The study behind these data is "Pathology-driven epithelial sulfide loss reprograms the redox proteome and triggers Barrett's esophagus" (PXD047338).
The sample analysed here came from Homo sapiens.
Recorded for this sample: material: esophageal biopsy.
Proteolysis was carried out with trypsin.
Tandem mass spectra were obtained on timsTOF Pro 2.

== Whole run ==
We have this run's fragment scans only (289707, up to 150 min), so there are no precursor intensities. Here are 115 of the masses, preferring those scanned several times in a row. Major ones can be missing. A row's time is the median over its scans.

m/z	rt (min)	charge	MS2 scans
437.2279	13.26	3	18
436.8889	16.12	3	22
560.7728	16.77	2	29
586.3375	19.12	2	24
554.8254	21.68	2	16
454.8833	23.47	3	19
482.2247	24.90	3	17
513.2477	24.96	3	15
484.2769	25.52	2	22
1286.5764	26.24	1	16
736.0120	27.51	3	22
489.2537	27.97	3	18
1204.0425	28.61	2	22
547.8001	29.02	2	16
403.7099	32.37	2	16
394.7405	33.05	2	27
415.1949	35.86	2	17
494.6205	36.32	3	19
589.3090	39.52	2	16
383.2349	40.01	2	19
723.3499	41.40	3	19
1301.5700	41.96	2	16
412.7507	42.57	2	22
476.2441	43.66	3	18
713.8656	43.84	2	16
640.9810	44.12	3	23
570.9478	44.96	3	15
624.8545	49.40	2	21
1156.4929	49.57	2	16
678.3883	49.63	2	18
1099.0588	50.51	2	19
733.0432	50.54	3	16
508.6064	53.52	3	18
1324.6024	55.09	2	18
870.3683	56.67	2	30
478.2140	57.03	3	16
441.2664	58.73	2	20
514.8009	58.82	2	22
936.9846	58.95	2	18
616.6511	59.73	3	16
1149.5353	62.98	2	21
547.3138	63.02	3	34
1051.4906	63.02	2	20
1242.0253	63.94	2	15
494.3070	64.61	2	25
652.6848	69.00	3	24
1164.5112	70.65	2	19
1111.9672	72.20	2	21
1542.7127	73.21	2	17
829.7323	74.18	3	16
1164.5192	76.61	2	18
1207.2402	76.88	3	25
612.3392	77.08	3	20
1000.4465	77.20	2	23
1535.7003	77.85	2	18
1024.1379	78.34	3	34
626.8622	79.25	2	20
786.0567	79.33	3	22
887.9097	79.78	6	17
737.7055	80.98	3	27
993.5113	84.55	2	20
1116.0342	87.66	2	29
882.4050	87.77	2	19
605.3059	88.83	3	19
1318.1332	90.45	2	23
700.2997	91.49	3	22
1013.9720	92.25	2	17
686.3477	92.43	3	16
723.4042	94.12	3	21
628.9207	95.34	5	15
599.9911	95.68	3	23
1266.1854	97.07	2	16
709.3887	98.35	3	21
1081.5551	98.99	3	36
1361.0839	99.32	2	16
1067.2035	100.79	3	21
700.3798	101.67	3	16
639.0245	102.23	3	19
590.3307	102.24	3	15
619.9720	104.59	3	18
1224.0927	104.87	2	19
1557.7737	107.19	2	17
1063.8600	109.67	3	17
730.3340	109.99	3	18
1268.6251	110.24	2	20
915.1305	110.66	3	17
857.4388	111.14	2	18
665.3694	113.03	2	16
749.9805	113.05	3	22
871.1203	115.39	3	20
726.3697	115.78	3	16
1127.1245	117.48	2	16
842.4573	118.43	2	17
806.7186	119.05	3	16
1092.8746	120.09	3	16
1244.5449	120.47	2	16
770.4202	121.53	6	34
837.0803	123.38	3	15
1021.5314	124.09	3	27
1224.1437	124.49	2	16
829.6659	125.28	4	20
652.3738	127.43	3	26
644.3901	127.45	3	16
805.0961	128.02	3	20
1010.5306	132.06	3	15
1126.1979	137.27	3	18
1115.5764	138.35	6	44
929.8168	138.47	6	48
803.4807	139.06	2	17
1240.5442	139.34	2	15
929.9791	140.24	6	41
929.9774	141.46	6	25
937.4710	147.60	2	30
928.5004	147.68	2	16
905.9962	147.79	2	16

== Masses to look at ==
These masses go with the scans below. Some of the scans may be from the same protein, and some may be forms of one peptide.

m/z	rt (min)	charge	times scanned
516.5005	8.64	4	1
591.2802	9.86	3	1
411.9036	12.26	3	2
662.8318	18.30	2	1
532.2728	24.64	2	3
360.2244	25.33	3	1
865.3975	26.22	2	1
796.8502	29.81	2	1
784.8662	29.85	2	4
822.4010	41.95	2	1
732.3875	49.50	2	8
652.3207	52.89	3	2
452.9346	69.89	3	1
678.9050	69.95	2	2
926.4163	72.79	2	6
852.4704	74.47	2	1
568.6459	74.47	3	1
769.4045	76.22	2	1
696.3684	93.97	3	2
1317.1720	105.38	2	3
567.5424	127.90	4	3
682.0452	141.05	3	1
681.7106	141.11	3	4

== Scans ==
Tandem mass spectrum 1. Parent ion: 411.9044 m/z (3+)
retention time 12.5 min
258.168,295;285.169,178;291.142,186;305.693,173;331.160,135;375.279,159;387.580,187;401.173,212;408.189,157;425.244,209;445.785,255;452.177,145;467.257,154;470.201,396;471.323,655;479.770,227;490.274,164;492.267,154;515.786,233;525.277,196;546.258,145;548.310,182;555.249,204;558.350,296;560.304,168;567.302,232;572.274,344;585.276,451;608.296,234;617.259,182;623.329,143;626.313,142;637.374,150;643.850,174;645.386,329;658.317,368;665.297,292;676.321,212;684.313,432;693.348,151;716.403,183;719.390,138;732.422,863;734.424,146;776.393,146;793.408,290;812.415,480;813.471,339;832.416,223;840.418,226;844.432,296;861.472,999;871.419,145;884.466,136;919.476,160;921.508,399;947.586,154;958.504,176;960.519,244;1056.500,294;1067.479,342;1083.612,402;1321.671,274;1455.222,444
Top hit: FKPESSSPVKK, 90%
Protein: Membrane-associated guanylate kinase, WW and PDZ domain-containing protein 3 (MAGI3, Q5TCQ9)
Ions assigned:
mz,ion
861.472,y8
732.422,y7
471.323,y4
658.317,b6-H2O
572.274,b5-NH3
645.386,y6
844.432,y8-NH3
558.350,y5
479.770,y9++
676.321,b6
958.504,y9

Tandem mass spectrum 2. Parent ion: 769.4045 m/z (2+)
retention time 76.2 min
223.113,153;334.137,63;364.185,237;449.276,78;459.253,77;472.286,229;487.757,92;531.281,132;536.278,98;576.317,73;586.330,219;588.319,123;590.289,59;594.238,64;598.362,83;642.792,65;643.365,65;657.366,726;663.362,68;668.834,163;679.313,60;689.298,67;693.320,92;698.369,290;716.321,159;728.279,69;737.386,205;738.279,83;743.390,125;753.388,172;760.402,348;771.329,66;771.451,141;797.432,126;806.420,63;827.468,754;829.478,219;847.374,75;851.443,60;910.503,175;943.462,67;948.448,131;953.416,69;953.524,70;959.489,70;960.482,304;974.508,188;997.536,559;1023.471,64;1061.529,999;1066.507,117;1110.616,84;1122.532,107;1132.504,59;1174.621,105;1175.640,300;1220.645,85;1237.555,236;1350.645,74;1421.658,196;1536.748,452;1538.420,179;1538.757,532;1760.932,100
Top hit: SYLLSM(ox)GIANPVTR, 99%
Protein: Vacuolar protein-sorting-associated protein 36 (VPS36, Q86VN1)
Ions assigned:
mz,ion
1061.529,y10
827.468,y8
657.366,y6
997.536,y10-CH4SO
760.402,precursor-H2O++
364.185,b3
472.286,y4
586.330,y5
974.508,y9
910.503,y9-CH4SO
1066.507,b10
1174.621,y11
693.320,b6-H2O
487.757,y9++
1110.616,y11-CH4SO
459.253,b4-H2O

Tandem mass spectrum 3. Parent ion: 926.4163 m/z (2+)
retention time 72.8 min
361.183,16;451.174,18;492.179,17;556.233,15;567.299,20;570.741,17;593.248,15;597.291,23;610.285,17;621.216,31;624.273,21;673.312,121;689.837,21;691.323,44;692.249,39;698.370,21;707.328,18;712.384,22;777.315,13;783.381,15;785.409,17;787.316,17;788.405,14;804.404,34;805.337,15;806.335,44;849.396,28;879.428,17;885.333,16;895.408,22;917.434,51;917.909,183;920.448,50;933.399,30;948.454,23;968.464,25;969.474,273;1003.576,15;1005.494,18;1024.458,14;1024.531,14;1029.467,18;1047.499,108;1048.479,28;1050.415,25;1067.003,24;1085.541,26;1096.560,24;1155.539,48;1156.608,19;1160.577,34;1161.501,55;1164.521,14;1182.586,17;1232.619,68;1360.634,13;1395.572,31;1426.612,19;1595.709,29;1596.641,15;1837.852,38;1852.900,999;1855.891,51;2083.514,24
Top hit: M(ox)TDQEAIQDLW(ox)QWR, 35% or M(ox)TDQEAIQDLWQW(ox)R, 35%
Protein: Nucleophosmin (NPM1, P06748), if the peptide is right
Ions assigned for the leading candidate:
mz,ion
917.909,precursor-NH3++
673.312,y4-H2O
1047.499,y7
1161.501,b10
691.323,y4
692.249,b6
1160.577,y8
804.404,y5
621.216,b5
933.399,b8
1029.467,y7-H2O
492.179,b4
787.316,b7-H2O
805.337,b7
1360.634,y10

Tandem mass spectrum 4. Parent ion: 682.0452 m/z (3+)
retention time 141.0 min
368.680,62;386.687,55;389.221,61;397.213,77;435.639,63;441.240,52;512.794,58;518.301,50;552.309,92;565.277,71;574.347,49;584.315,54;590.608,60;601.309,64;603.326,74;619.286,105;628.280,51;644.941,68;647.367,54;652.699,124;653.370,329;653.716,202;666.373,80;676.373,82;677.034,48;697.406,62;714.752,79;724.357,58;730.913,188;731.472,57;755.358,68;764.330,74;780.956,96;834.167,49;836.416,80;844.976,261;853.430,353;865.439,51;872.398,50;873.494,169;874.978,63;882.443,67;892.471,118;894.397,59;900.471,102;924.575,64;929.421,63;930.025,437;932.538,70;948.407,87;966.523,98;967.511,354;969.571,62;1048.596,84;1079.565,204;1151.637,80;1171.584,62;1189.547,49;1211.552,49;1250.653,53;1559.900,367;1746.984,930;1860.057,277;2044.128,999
Top hit: no reliable match

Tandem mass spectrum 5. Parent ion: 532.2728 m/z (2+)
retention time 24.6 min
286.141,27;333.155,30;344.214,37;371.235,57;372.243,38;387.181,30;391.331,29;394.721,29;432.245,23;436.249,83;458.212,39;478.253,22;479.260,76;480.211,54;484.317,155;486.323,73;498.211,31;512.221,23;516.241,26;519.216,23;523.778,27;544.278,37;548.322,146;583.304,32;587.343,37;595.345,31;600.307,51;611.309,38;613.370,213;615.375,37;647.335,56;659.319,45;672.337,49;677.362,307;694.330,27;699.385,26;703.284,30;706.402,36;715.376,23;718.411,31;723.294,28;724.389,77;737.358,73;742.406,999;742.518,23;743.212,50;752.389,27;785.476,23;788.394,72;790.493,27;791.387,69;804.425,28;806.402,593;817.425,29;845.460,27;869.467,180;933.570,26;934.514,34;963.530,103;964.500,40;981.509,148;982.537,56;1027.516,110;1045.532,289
Top hit: none found

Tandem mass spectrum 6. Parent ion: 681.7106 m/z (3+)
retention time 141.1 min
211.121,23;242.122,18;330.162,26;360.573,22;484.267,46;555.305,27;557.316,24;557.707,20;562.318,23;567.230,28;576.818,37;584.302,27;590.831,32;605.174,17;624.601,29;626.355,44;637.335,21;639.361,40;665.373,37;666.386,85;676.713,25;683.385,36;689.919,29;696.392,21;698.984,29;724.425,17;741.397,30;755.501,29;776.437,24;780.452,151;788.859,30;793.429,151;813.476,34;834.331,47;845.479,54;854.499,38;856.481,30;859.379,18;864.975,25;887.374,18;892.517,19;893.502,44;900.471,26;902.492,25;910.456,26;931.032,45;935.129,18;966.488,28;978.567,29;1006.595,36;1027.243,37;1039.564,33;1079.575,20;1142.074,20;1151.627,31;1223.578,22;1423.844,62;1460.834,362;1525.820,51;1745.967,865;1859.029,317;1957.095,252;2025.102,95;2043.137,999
Top hit: SPLGEVAIRDIVQFVPFR, 99%
Protein: Copine-3 (CPNE3, O75131)
Ions assigned:
mz,ion
2043.137,precursor
1745.967,y15
1460.834,y12
1859.029,y16
793.429,y6
780.452,y13++
1525.820,b14
665.373,y5
1151.627,b11
978.567,y17++
864.975,y15-NH3++
892.517,y7

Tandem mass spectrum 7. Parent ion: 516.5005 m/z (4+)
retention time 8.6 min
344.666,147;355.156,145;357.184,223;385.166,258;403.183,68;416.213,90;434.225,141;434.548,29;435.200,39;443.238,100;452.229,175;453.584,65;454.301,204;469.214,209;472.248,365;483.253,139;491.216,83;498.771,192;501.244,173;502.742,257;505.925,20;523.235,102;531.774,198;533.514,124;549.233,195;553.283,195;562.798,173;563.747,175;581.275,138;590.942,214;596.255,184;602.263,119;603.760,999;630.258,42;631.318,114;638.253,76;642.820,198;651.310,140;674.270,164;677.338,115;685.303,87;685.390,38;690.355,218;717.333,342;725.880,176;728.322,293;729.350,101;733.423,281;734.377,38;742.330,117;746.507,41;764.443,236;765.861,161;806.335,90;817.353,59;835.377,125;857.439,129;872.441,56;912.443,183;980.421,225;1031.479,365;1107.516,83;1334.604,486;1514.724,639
Top hit: M(ox)KQEPVKPEEGRDM(diox)ANR, 40%
Protein: Transforming protein RhoA (RHOA, P61586), if the peptide is right
Ions assigned:
mz,ion
603.760,y10++
1334.604,y11
717.333,y12++
980.421,y8
765.861,y13++
483.253,internal-KQEP
857.439,b7
523.235,y4
729.350,b6
638.253,y5

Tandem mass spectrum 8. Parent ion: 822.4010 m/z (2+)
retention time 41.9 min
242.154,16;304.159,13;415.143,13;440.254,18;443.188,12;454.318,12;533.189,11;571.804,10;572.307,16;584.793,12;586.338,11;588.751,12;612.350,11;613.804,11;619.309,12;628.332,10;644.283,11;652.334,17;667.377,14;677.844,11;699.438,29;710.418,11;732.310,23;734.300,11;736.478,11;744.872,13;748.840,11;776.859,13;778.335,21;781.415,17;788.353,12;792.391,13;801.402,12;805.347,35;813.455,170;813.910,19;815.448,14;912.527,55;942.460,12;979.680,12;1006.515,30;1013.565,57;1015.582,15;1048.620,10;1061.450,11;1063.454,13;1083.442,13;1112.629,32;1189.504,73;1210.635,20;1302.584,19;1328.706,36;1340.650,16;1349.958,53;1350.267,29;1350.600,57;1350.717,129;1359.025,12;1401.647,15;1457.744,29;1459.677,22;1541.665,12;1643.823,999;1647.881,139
Top hit: GEESEVTVGGLEPGRK, 90%
Protein: Tenascin-X (TNXB, P22105)
Ions assigned:
mz,ion
1643.823,precursor
813.455,y8
1013.565,y10
912.527,y9
1328.706,y13
1112.629,y11
1457.744,y14
732.310,b7
813.910,precursor-NH3++
440.254,y4-NH3
586.338,y5
612.350,y12-H2O++
Another precursor seems to contribute: IQVLQQQADDAEER (2+, m/z 821.90): y2 304.159, b6 710.418, y9 1061.450, y10 1189.504, y11 1302.584, y12 1401.647

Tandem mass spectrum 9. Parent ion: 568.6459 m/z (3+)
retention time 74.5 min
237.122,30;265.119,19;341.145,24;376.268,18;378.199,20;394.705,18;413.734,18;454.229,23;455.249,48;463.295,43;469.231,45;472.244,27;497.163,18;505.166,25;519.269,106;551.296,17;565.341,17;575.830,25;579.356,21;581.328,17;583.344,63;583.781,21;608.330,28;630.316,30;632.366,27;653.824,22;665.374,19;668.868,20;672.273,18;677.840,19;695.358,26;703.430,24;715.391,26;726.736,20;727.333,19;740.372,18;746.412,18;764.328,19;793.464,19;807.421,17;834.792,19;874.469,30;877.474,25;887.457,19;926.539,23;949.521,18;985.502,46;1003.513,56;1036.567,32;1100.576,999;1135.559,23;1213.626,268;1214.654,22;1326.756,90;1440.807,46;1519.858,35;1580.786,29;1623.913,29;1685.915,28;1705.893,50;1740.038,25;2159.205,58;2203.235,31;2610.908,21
Top hit: YTIIIPENLKPQM(ox)K, 90%
Protein: Cytoplasmic aconitate hydratase (ACO1, P21399)
Ions assigned:
mz,ion
1100.576,y9
519.269,y4
1326.756,y11
1003.513,y8
985.502,y8-H2O
874.469,y7
237.122,a2
630.316,y5-NH3
341.145,internal-PEN
454.229,internal-IPEN
378.199,b3
265.119,b2

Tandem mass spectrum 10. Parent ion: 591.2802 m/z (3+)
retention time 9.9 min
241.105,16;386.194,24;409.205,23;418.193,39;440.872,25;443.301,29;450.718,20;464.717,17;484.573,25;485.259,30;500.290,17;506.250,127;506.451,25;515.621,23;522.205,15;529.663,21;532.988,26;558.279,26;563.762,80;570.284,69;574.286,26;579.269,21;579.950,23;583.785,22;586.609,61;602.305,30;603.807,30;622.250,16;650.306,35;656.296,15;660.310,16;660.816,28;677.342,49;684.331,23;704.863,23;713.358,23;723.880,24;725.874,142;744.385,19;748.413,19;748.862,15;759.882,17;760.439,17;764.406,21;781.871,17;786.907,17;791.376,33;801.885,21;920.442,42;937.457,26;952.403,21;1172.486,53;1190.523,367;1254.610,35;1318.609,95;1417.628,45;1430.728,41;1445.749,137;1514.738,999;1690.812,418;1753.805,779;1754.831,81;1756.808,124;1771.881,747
Top hit: QEPVKPEEGRDM(ox)ANR, 90%
Protein: Transforming protein RhoA (RHOA, P61586)
Ions assigned:
mz,ion
1514.738,y13
1190.523,y10
1318.609,y11
1172.486,y10-H2O
920.442,b8-NH3
418.193,y7++
1254.610,y11-CH4SO
791.376,b7-NH3
937.457,b8
386.194,y7-CH4SO++
622.250,y5
748.862,y13-H2O++

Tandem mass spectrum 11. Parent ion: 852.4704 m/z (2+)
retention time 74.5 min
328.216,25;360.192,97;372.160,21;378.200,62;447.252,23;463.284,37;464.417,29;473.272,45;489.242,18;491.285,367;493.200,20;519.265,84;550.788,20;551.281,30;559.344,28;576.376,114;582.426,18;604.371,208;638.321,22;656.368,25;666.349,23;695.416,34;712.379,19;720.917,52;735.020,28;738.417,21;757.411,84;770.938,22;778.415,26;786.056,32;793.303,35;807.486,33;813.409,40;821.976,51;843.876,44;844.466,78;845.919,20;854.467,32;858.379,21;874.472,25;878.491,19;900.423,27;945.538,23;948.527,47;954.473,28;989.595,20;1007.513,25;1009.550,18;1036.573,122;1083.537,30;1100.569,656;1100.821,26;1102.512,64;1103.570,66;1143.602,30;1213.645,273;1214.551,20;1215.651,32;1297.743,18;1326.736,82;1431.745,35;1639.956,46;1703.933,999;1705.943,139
The same neutral mass as scan 9, at another charge and at about the same time. The peaks in common include scan 9's b3, y4, y7, y9 and y11.
Top hit: YTIIIPENLKPQM(ox)K, 90%
Protein: Cytoplasmic aconitate hydratase (ACO1, P21399)
Ions assigned:
mz,ion
1703.933,precursor
1100.569,y9
491.285,b4
1213.645,y10
604.371,b5
1036.573,y9-CH4SO
576.376,a5
360.192,b3-H2O
519.265,y4
1326.736,y11
378.200,b3
473.272,b4-H2O
1083.537,y9-NH3
874.472,y7
770.938,y13++
550.788,y9++

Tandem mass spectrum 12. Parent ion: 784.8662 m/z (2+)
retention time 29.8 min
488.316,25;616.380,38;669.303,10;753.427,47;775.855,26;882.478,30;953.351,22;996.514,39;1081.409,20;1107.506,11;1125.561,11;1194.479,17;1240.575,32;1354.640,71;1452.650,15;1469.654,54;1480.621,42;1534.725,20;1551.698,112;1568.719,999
Top hit: VDNDENEHQLSLR, 99%
Protein: Nucleophosmin (NPM1, P06748)
Ions assigned:
mz,ion
1568.719,precursor
1354.640,y11
1469.654,y12
753.427,y6
996.514,y8
616.380,y5
1240.575,y10
882.478,y7
775.855,precursor-H2O++
488.316,y4
953.351,b8
1081.409,b9
1194.479,b10
1452.650,y12-NH3
1125.561,y9
669.303,y11-NH3++

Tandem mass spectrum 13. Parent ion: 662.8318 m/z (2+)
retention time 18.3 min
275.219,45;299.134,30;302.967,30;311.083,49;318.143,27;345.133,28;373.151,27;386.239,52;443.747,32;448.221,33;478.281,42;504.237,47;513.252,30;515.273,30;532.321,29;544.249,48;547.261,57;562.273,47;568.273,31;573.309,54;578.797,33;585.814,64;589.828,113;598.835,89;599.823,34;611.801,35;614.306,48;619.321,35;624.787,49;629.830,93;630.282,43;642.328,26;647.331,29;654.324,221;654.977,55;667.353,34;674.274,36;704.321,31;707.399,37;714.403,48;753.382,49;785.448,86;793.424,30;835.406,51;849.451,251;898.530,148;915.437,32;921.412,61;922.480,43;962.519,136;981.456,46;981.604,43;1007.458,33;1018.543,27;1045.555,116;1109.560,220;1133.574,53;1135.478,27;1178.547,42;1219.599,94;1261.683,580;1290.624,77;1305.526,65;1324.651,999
Top hit: SQM(ox)LAM(ox)NIEKK, 99%
Protein: Eukaryotic translation initiation factor 3 subunit E (EIF3E, P60228)
Ions assigned:
mz,ion
1324.651,precursor
849.451,y7
654.324,precursor-NH3++
1109.560,y9
898.530,y8-CH4SO
962.519,y8
1219.599,y10-H2O
785.448,y7-CH4SO
921.412,b8
547.261,b5
386.239,y3-H2O
1178.547,b10
619.321,y10++
299.134,b3-CH4SO

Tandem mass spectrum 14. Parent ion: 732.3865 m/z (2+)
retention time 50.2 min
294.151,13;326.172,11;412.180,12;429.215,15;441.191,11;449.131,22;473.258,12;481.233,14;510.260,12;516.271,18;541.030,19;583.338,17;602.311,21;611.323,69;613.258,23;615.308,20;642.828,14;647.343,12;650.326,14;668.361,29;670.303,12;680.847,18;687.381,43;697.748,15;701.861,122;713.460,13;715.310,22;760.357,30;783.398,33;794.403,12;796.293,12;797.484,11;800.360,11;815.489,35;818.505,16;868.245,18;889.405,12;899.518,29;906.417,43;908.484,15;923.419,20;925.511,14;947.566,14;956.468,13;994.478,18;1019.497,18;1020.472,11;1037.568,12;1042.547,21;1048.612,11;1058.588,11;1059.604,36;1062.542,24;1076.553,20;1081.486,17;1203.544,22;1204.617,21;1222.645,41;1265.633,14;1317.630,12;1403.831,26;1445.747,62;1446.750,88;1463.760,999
Top hit: EIYNEKELLQGK, 90%
Protein: Eukaryotic translation initiation factor 3 subunit E (EIF3E, P60228)
Ions assigned:
mz,ion
1463.760,precursor
611.323,y10++
906.417,b7
815.489,y7
760.357,b6-NH3
602.311,y10-H2O++
1204.617,y10-NH3
1019.497,b8
650.326,b11-H2O++
889.405,b7-NH3
510.260,b8++
1058.588,y9
797.484,y7-H2O

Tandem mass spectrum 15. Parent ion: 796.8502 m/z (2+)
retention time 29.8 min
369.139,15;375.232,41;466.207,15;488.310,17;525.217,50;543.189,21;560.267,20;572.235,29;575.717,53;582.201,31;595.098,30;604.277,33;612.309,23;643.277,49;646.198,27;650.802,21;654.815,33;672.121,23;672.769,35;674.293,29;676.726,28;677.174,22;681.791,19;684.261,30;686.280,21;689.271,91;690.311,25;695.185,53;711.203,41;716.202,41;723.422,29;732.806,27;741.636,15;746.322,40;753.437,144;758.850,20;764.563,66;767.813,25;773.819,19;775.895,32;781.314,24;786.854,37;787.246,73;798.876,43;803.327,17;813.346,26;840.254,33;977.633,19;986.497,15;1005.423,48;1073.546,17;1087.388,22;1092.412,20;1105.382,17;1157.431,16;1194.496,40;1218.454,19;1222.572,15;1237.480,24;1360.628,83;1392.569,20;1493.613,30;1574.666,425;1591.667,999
Top hit: VDNDENEHQLSLR with an aluminium ion in place of three protons (+23.958 Da); the site is not settled, 35%
Protein: Nucleophosmin (NPM1, P06748), if the peptide is right
Ions assigned:
mz,ion
753.437,y6
375.232,y3
711.203,b6
840.254,b7
1493.613,y12
1218.454,b10
488.310,y4
1105.382,b9
1222.572,y10-H2O

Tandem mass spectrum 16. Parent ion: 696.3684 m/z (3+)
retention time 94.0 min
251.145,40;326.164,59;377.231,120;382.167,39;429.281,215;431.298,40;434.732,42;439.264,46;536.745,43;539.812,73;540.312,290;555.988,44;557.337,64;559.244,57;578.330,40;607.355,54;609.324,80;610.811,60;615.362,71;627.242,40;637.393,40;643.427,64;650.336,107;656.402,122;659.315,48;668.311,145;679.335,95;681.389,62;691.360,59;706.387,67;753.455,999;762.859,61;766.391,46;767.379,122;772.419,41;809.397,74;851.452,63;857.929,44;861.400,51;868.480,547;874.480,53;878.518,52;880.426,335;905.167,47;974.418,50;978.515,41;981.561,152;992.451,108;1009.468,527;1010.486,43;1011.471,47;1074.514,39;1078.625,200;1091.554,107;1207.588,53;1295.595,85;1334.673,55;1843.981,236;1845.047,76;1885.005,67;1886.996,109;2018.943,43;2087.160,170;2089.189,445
Top hit: (ac)-SNPFAHLAEPLDPVQPGKK, 99%
Protein: Cytoplasmic aconitate hydratase (ACO1, P21399)
Ions assigned:
mz,ion
753.455,y7
868.480,y8
1009.468,b9
880.426,b8
540.312,y5-NH3
1843.981,y17
429.281,y4
1078.625,y10
981.561,y9
656.402,y6
377.231,y7++
992.451,b9-NH3
809.397,b7
539.812,y10++
557.337,y5
851.452,y8-NH3
559.244,b5
607.355,internal-PVQPGK
659.315,b12-NH3++

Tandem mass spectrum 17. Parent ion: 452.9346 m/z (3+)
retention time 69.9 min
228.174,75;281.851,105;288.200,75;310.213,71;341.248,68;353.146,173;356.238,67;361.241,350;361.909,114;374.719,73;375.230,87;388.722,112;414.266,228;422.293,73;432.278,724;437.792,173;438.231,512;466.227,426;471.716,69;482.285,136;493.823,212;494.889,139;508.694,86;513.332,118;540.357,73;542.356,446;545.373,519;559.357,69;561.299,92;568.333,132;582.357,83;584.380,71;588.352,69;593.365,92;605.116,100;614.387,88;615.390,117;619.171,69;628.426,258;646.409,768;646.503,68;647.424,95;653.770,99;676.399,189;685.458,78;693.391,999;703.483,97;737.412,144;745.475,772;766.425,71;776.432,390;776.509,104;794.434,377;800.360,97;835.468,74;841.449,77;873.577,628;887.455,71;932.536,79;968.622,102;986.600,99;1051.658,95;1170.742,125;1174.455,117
Top hit: EGSPIKVTLATLK, 90%
Protein: Nucleophosmin (NPM1, P06748)
Ions assigned:
mz,ion
693.391,b7-H2O
745.475,y7
646.409,y6
432.278,y4
873.577,y8
545.373,y5
542.356,y10++
466.227,b5-H2O
794.434,b8-H2O
361.241,y3
414.266,y4-H2O
493.823,y9++
353.146,b4-H2O
1170.742,y11
361.909,y10+++
614.387,y12++

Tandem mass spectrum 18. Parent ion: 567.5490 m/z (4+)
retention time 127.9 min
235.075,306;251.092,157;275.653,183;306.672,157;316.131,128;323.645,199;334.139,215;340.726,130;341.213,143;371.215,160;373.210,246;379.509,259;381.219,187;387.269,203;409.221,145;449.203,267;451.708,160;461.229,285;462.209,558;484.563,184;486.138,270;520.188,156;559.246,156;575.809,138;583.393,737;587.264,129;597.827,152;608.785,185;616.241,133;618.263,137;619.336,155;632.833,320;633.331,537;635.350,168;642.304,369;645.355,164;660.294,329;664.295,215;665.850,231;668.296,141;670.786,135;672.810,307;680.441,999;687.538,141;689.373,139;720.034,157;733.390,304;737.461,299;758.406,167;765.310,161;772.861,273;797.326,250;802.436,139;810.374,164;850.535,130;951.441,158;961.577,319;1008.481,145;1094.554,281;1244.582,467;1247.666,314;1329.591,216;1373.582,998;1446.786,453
Top hit: M(ox)SVQPTVSLGGFEITPPVVLR with an aluminium ion in place of three protons (+23.958 Da); the site is not settled, 90%
Protein: Nucleophosmin (NPM1, P06748)
Ions assigned:
mz,ion
680.441,y6
1373.582,b13
583.393,y5
462.209,b4
642.304,b6-H2O
660.294,b6
235.075,b2
334.139,b3
387.269,y3
559.246,b5
597.827,y10++
340.726,y6++
316.131,b3-H2O

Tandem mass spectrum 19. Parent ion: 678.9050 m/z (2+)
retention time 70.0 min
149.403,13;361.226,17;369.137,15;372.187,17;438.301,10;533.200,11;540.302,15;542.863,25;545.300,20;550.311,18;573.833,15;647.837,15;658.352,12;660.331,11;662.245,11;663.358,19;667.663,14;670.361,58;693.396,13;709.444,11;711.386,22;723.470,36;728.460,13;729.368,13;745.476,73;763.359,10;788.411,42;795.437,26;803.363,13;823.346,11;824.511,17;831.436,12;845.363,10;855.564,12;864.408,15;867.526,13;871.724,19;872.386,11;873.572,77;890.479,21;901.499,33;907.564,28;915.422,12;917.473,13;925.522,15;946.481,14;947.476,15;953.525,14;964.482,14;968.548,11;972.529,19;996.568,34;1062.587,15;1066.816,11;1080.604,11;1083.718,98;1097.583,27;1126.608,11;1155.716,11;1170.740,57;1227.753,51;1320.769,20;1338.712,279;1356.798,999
The same neutral mass as scan 17, in a different charge state and at about the same time. Shared peaks include scan 17's y7, y8 and y11.
Top hit: EGSPIKVTLATLK, 99%
Protein: Nucleophosmin (NPM1, P06748)
Ions assigned:
mz,ion
1356.798,precursor
1083.718,y10
873.572,y8
745.476,y7
1170.740,y11
1227.753,y12
996.568,b10
925.522,b9
540.302,b11-H2O++
693.396,b7-H2O
728.460,y7-NH3
855.564,y8-H2O
1080.604,b11-NH3

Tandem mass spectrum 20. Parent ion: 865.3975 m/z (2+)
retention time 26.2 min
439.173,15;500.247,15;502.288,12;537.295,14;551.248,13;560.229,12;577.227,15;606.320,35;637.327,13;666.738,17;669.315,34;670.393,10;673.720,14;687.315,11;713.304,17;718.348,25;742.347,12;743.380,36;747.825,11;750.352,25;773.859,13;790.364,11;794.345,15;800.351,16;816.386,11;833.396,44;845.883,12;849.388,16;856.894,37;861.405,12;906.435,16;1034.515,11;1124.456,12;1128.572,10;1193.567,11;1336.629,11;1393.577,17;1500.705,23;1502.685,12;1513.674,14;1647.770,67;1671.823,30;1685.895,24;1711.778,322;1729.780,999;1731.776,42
Top hit: ETYGSGTQYHM(ox)QLAK, 90%
Protein: Vacuolar protein-sorting-associated protein 36 (VPS36, Q86VN1)
Ions assigned:
mz,ion
1729.780,precursor
833.396,precursor-CH4SO++
856.894,precursor-NH3++
743.380,y6
606.320,y5
750.352,y13++
718.348,y13-CH4SO++
906.435,y7
577.227,b6-H2O
1124.456,b10
747.825,b13-H2O++
1034.515,y8
1336.629,y12
1128.572,y10-CH4SO

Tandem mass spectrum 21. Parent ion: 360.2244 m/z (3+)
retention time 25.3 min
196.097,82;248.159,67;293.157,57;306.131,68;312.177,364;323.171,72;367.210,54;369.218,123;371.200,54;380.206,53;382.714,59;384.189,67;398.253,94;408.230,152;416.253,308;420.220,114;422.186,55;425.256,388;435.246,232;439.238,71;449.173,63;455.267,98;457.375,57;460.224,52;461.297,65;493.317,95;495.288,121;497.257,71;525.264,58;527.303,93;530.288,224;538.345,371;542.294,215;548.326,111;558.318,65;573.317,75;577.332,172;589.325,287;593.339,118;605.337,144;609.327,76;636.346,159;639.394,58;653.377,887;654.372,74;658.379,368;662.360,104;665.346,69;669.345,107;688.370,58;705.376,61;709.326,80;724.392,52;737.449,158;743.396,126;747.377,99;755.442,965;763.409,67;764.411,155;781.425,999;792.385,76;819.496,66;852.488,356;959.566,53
Top hit: LLPPKNPATK, 99%
Protein: Copine-3 (CPNE3, O75131)
Ions assigned:
mz,ion
755.442,y7
658.379,y6
852.488,y8
416.253,y4
530.288,y5
605.337,internal-PPKNPA
369.218,y7-H2O++
609.327,internal-PKNPAT
248.159,y2

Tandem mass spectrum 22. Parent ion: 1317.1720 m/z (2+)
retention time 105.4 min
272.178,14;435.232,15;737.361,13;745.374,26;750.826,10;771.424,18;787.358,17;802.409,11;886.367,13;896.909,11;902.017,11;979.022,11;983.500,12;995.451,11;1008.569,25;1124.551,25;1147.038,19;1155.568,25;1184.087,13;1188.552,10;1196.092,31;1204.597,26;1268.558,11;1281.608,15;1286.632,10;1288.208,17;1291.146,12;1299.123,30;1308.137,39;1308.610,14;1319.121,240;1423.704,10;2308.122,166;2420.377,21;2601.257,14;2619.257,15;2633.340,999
Top hit: LIVPNSN(deam)GVITTTPTPPGQYFYPR, 65% or LIVPN(deam)SNGVITTTPTPPGQYFYPR, 15%
Protein: Transcription factor JunB (JUNB, P17275), if the peptide is right
Ions assigned for the leading candidate:
mz,ion
2308.122,y21
745.374,y5
1124.551,y9
1008.569,b10
435.232,y3
1423.704,y12

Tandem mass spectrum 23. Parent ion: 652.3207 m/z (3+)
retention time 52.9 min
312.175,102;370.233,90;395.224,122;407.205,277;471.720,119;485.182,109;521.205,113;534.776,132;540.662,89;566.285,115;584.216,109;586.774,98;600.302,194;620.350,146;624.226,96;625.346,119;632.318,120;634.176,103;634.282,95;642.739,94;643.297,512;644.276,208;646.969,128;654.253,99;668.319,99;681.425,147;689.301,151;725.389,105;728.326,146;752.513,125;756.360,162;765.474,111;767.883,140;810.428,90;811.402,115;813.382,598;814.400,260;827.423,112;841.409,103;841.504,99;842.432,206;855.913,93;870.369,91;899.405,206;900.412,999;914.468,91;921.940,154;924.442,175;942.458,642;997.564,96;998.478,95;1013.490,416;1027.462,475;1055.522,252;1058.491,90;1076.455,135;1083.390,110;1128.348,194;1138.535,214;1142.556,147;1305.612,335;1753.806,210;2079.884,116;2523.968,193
Top hit: IGGDRNDITLSGLESDHR, 90%
Protein: Tenascin-X (TNXB, P22105)
Ions assigned:
mz,ion
900.412,y8
942.458,b9
813.382,y7
1013.490,y9
600.302,b12++
924.442,b9-H2O
756.360,y6
1142.556,b11
728.326,b7
841.409,b8
312.175,y2
855.913,y15-NH3++
914.468,a9

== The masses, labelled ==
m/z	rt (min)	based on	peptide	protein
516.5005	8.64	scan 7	M(ox)KQEPVKPEEGRDM(diox)ANR (only a guess)	RHOA, if the peptide is right
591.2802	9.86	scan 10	QEPVKPEEGRDM(ox)ANR	RHOA
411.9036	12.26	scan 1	FKPESSSPVKK	MAGI3
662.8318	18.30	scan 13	SQM(ox)LAM(ox)NIEKK	EIF3E
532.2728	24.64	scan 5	unknown	-
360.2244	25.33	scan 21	LLPPKNPATK	CPNE3
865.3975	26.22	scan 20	ETYGSGTQYHM(ox)QLAK	VPS36
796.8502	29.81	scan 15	VDNDENEHQLSLR + an aluminium ion in place of three protons (+23.958 Da) (site open) (only a guess)	NPM1, if the peptide is right
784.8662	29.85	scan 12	VDNDENEHQLSLR	NPM1
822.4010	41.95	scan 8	GEESEVTVGGLEPGRK	TNXB
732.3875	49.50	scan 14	EIYNEKELLQGK	EIF3E
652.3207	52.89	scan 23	IGGDRNDITLSGLESDHR	TNXB
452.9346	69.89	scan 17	EGSPIKVTLATLK	NPM1
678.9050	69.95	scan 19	EGSPIKVTLATLK	NPM1
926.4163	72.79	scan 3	M(ox)TDQEAIQDLW(ox)QWR (only a guess)	NPM1, if the peptide is right
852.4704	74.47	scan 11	YTIIIPENLKPQM(ox)K	ACO1
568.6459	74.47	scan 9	YTIIIPENLKPQM(ox)K	ACO1
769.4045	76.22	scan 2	SYLLSM(ox)GIANPVTR	VPS36
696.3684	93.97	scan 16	(ac)-SNPFAHLAEPLDPVQPGKK	ACO1
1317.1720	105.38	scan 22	LIVPNSN(deam)GVITTTPTPPGQYFYPR (uncertain)	JUNB, if the peptide is right
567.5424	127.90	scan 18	M(ox)SVQPTVSLGGFEITPPVVLR + an aluminium ion in place of three protons (+23.958 Da) (site open)	NPM1
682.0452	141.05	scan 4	unknown	-
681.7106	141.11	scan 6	SPLGEVAIRDIVQFVPFR	CPNE3

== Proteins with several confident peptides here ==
- Scans 2 and 20: 2 peptides of Vacuolar protein-sorting-associated protein 36 (VPS36, Q86VN1). These scans cover residues 219-247 of its 386 residues.
- Scans 6 and 21: 2 peptides of Copine-3 (CPNE3, O75131). These scans cover residues 476-493 and 524-533 of its 537 residues.
- Scans 8 and 23: 2 peptides of Tenascin-X (TNXB, P22105). These scans cover residues 1927-1944 and 2143-2158 of its 4244 residues.
- Scans 9, 11 and 16: 2 peptides of Cytoplasmic aconitate hydratase (ACO1, P21399). These scans cover residues 2-20 and 835-848 of its 889 residues.
- Scans 12, 17, 18 and 19: 3 peptides of Nucleophosmin (NPM1, P06748). These scans cover residues 33-45 and 68-101 of its 294 residues. Scans 3 and 15 may belong here too.
- Scans 13 and 14: 2 peptides of Eukaryotic translation initiation factor 3 subunit E (EIF3E, P60228). These scans cover residues 30-41 and 415-425 of its 445 residues.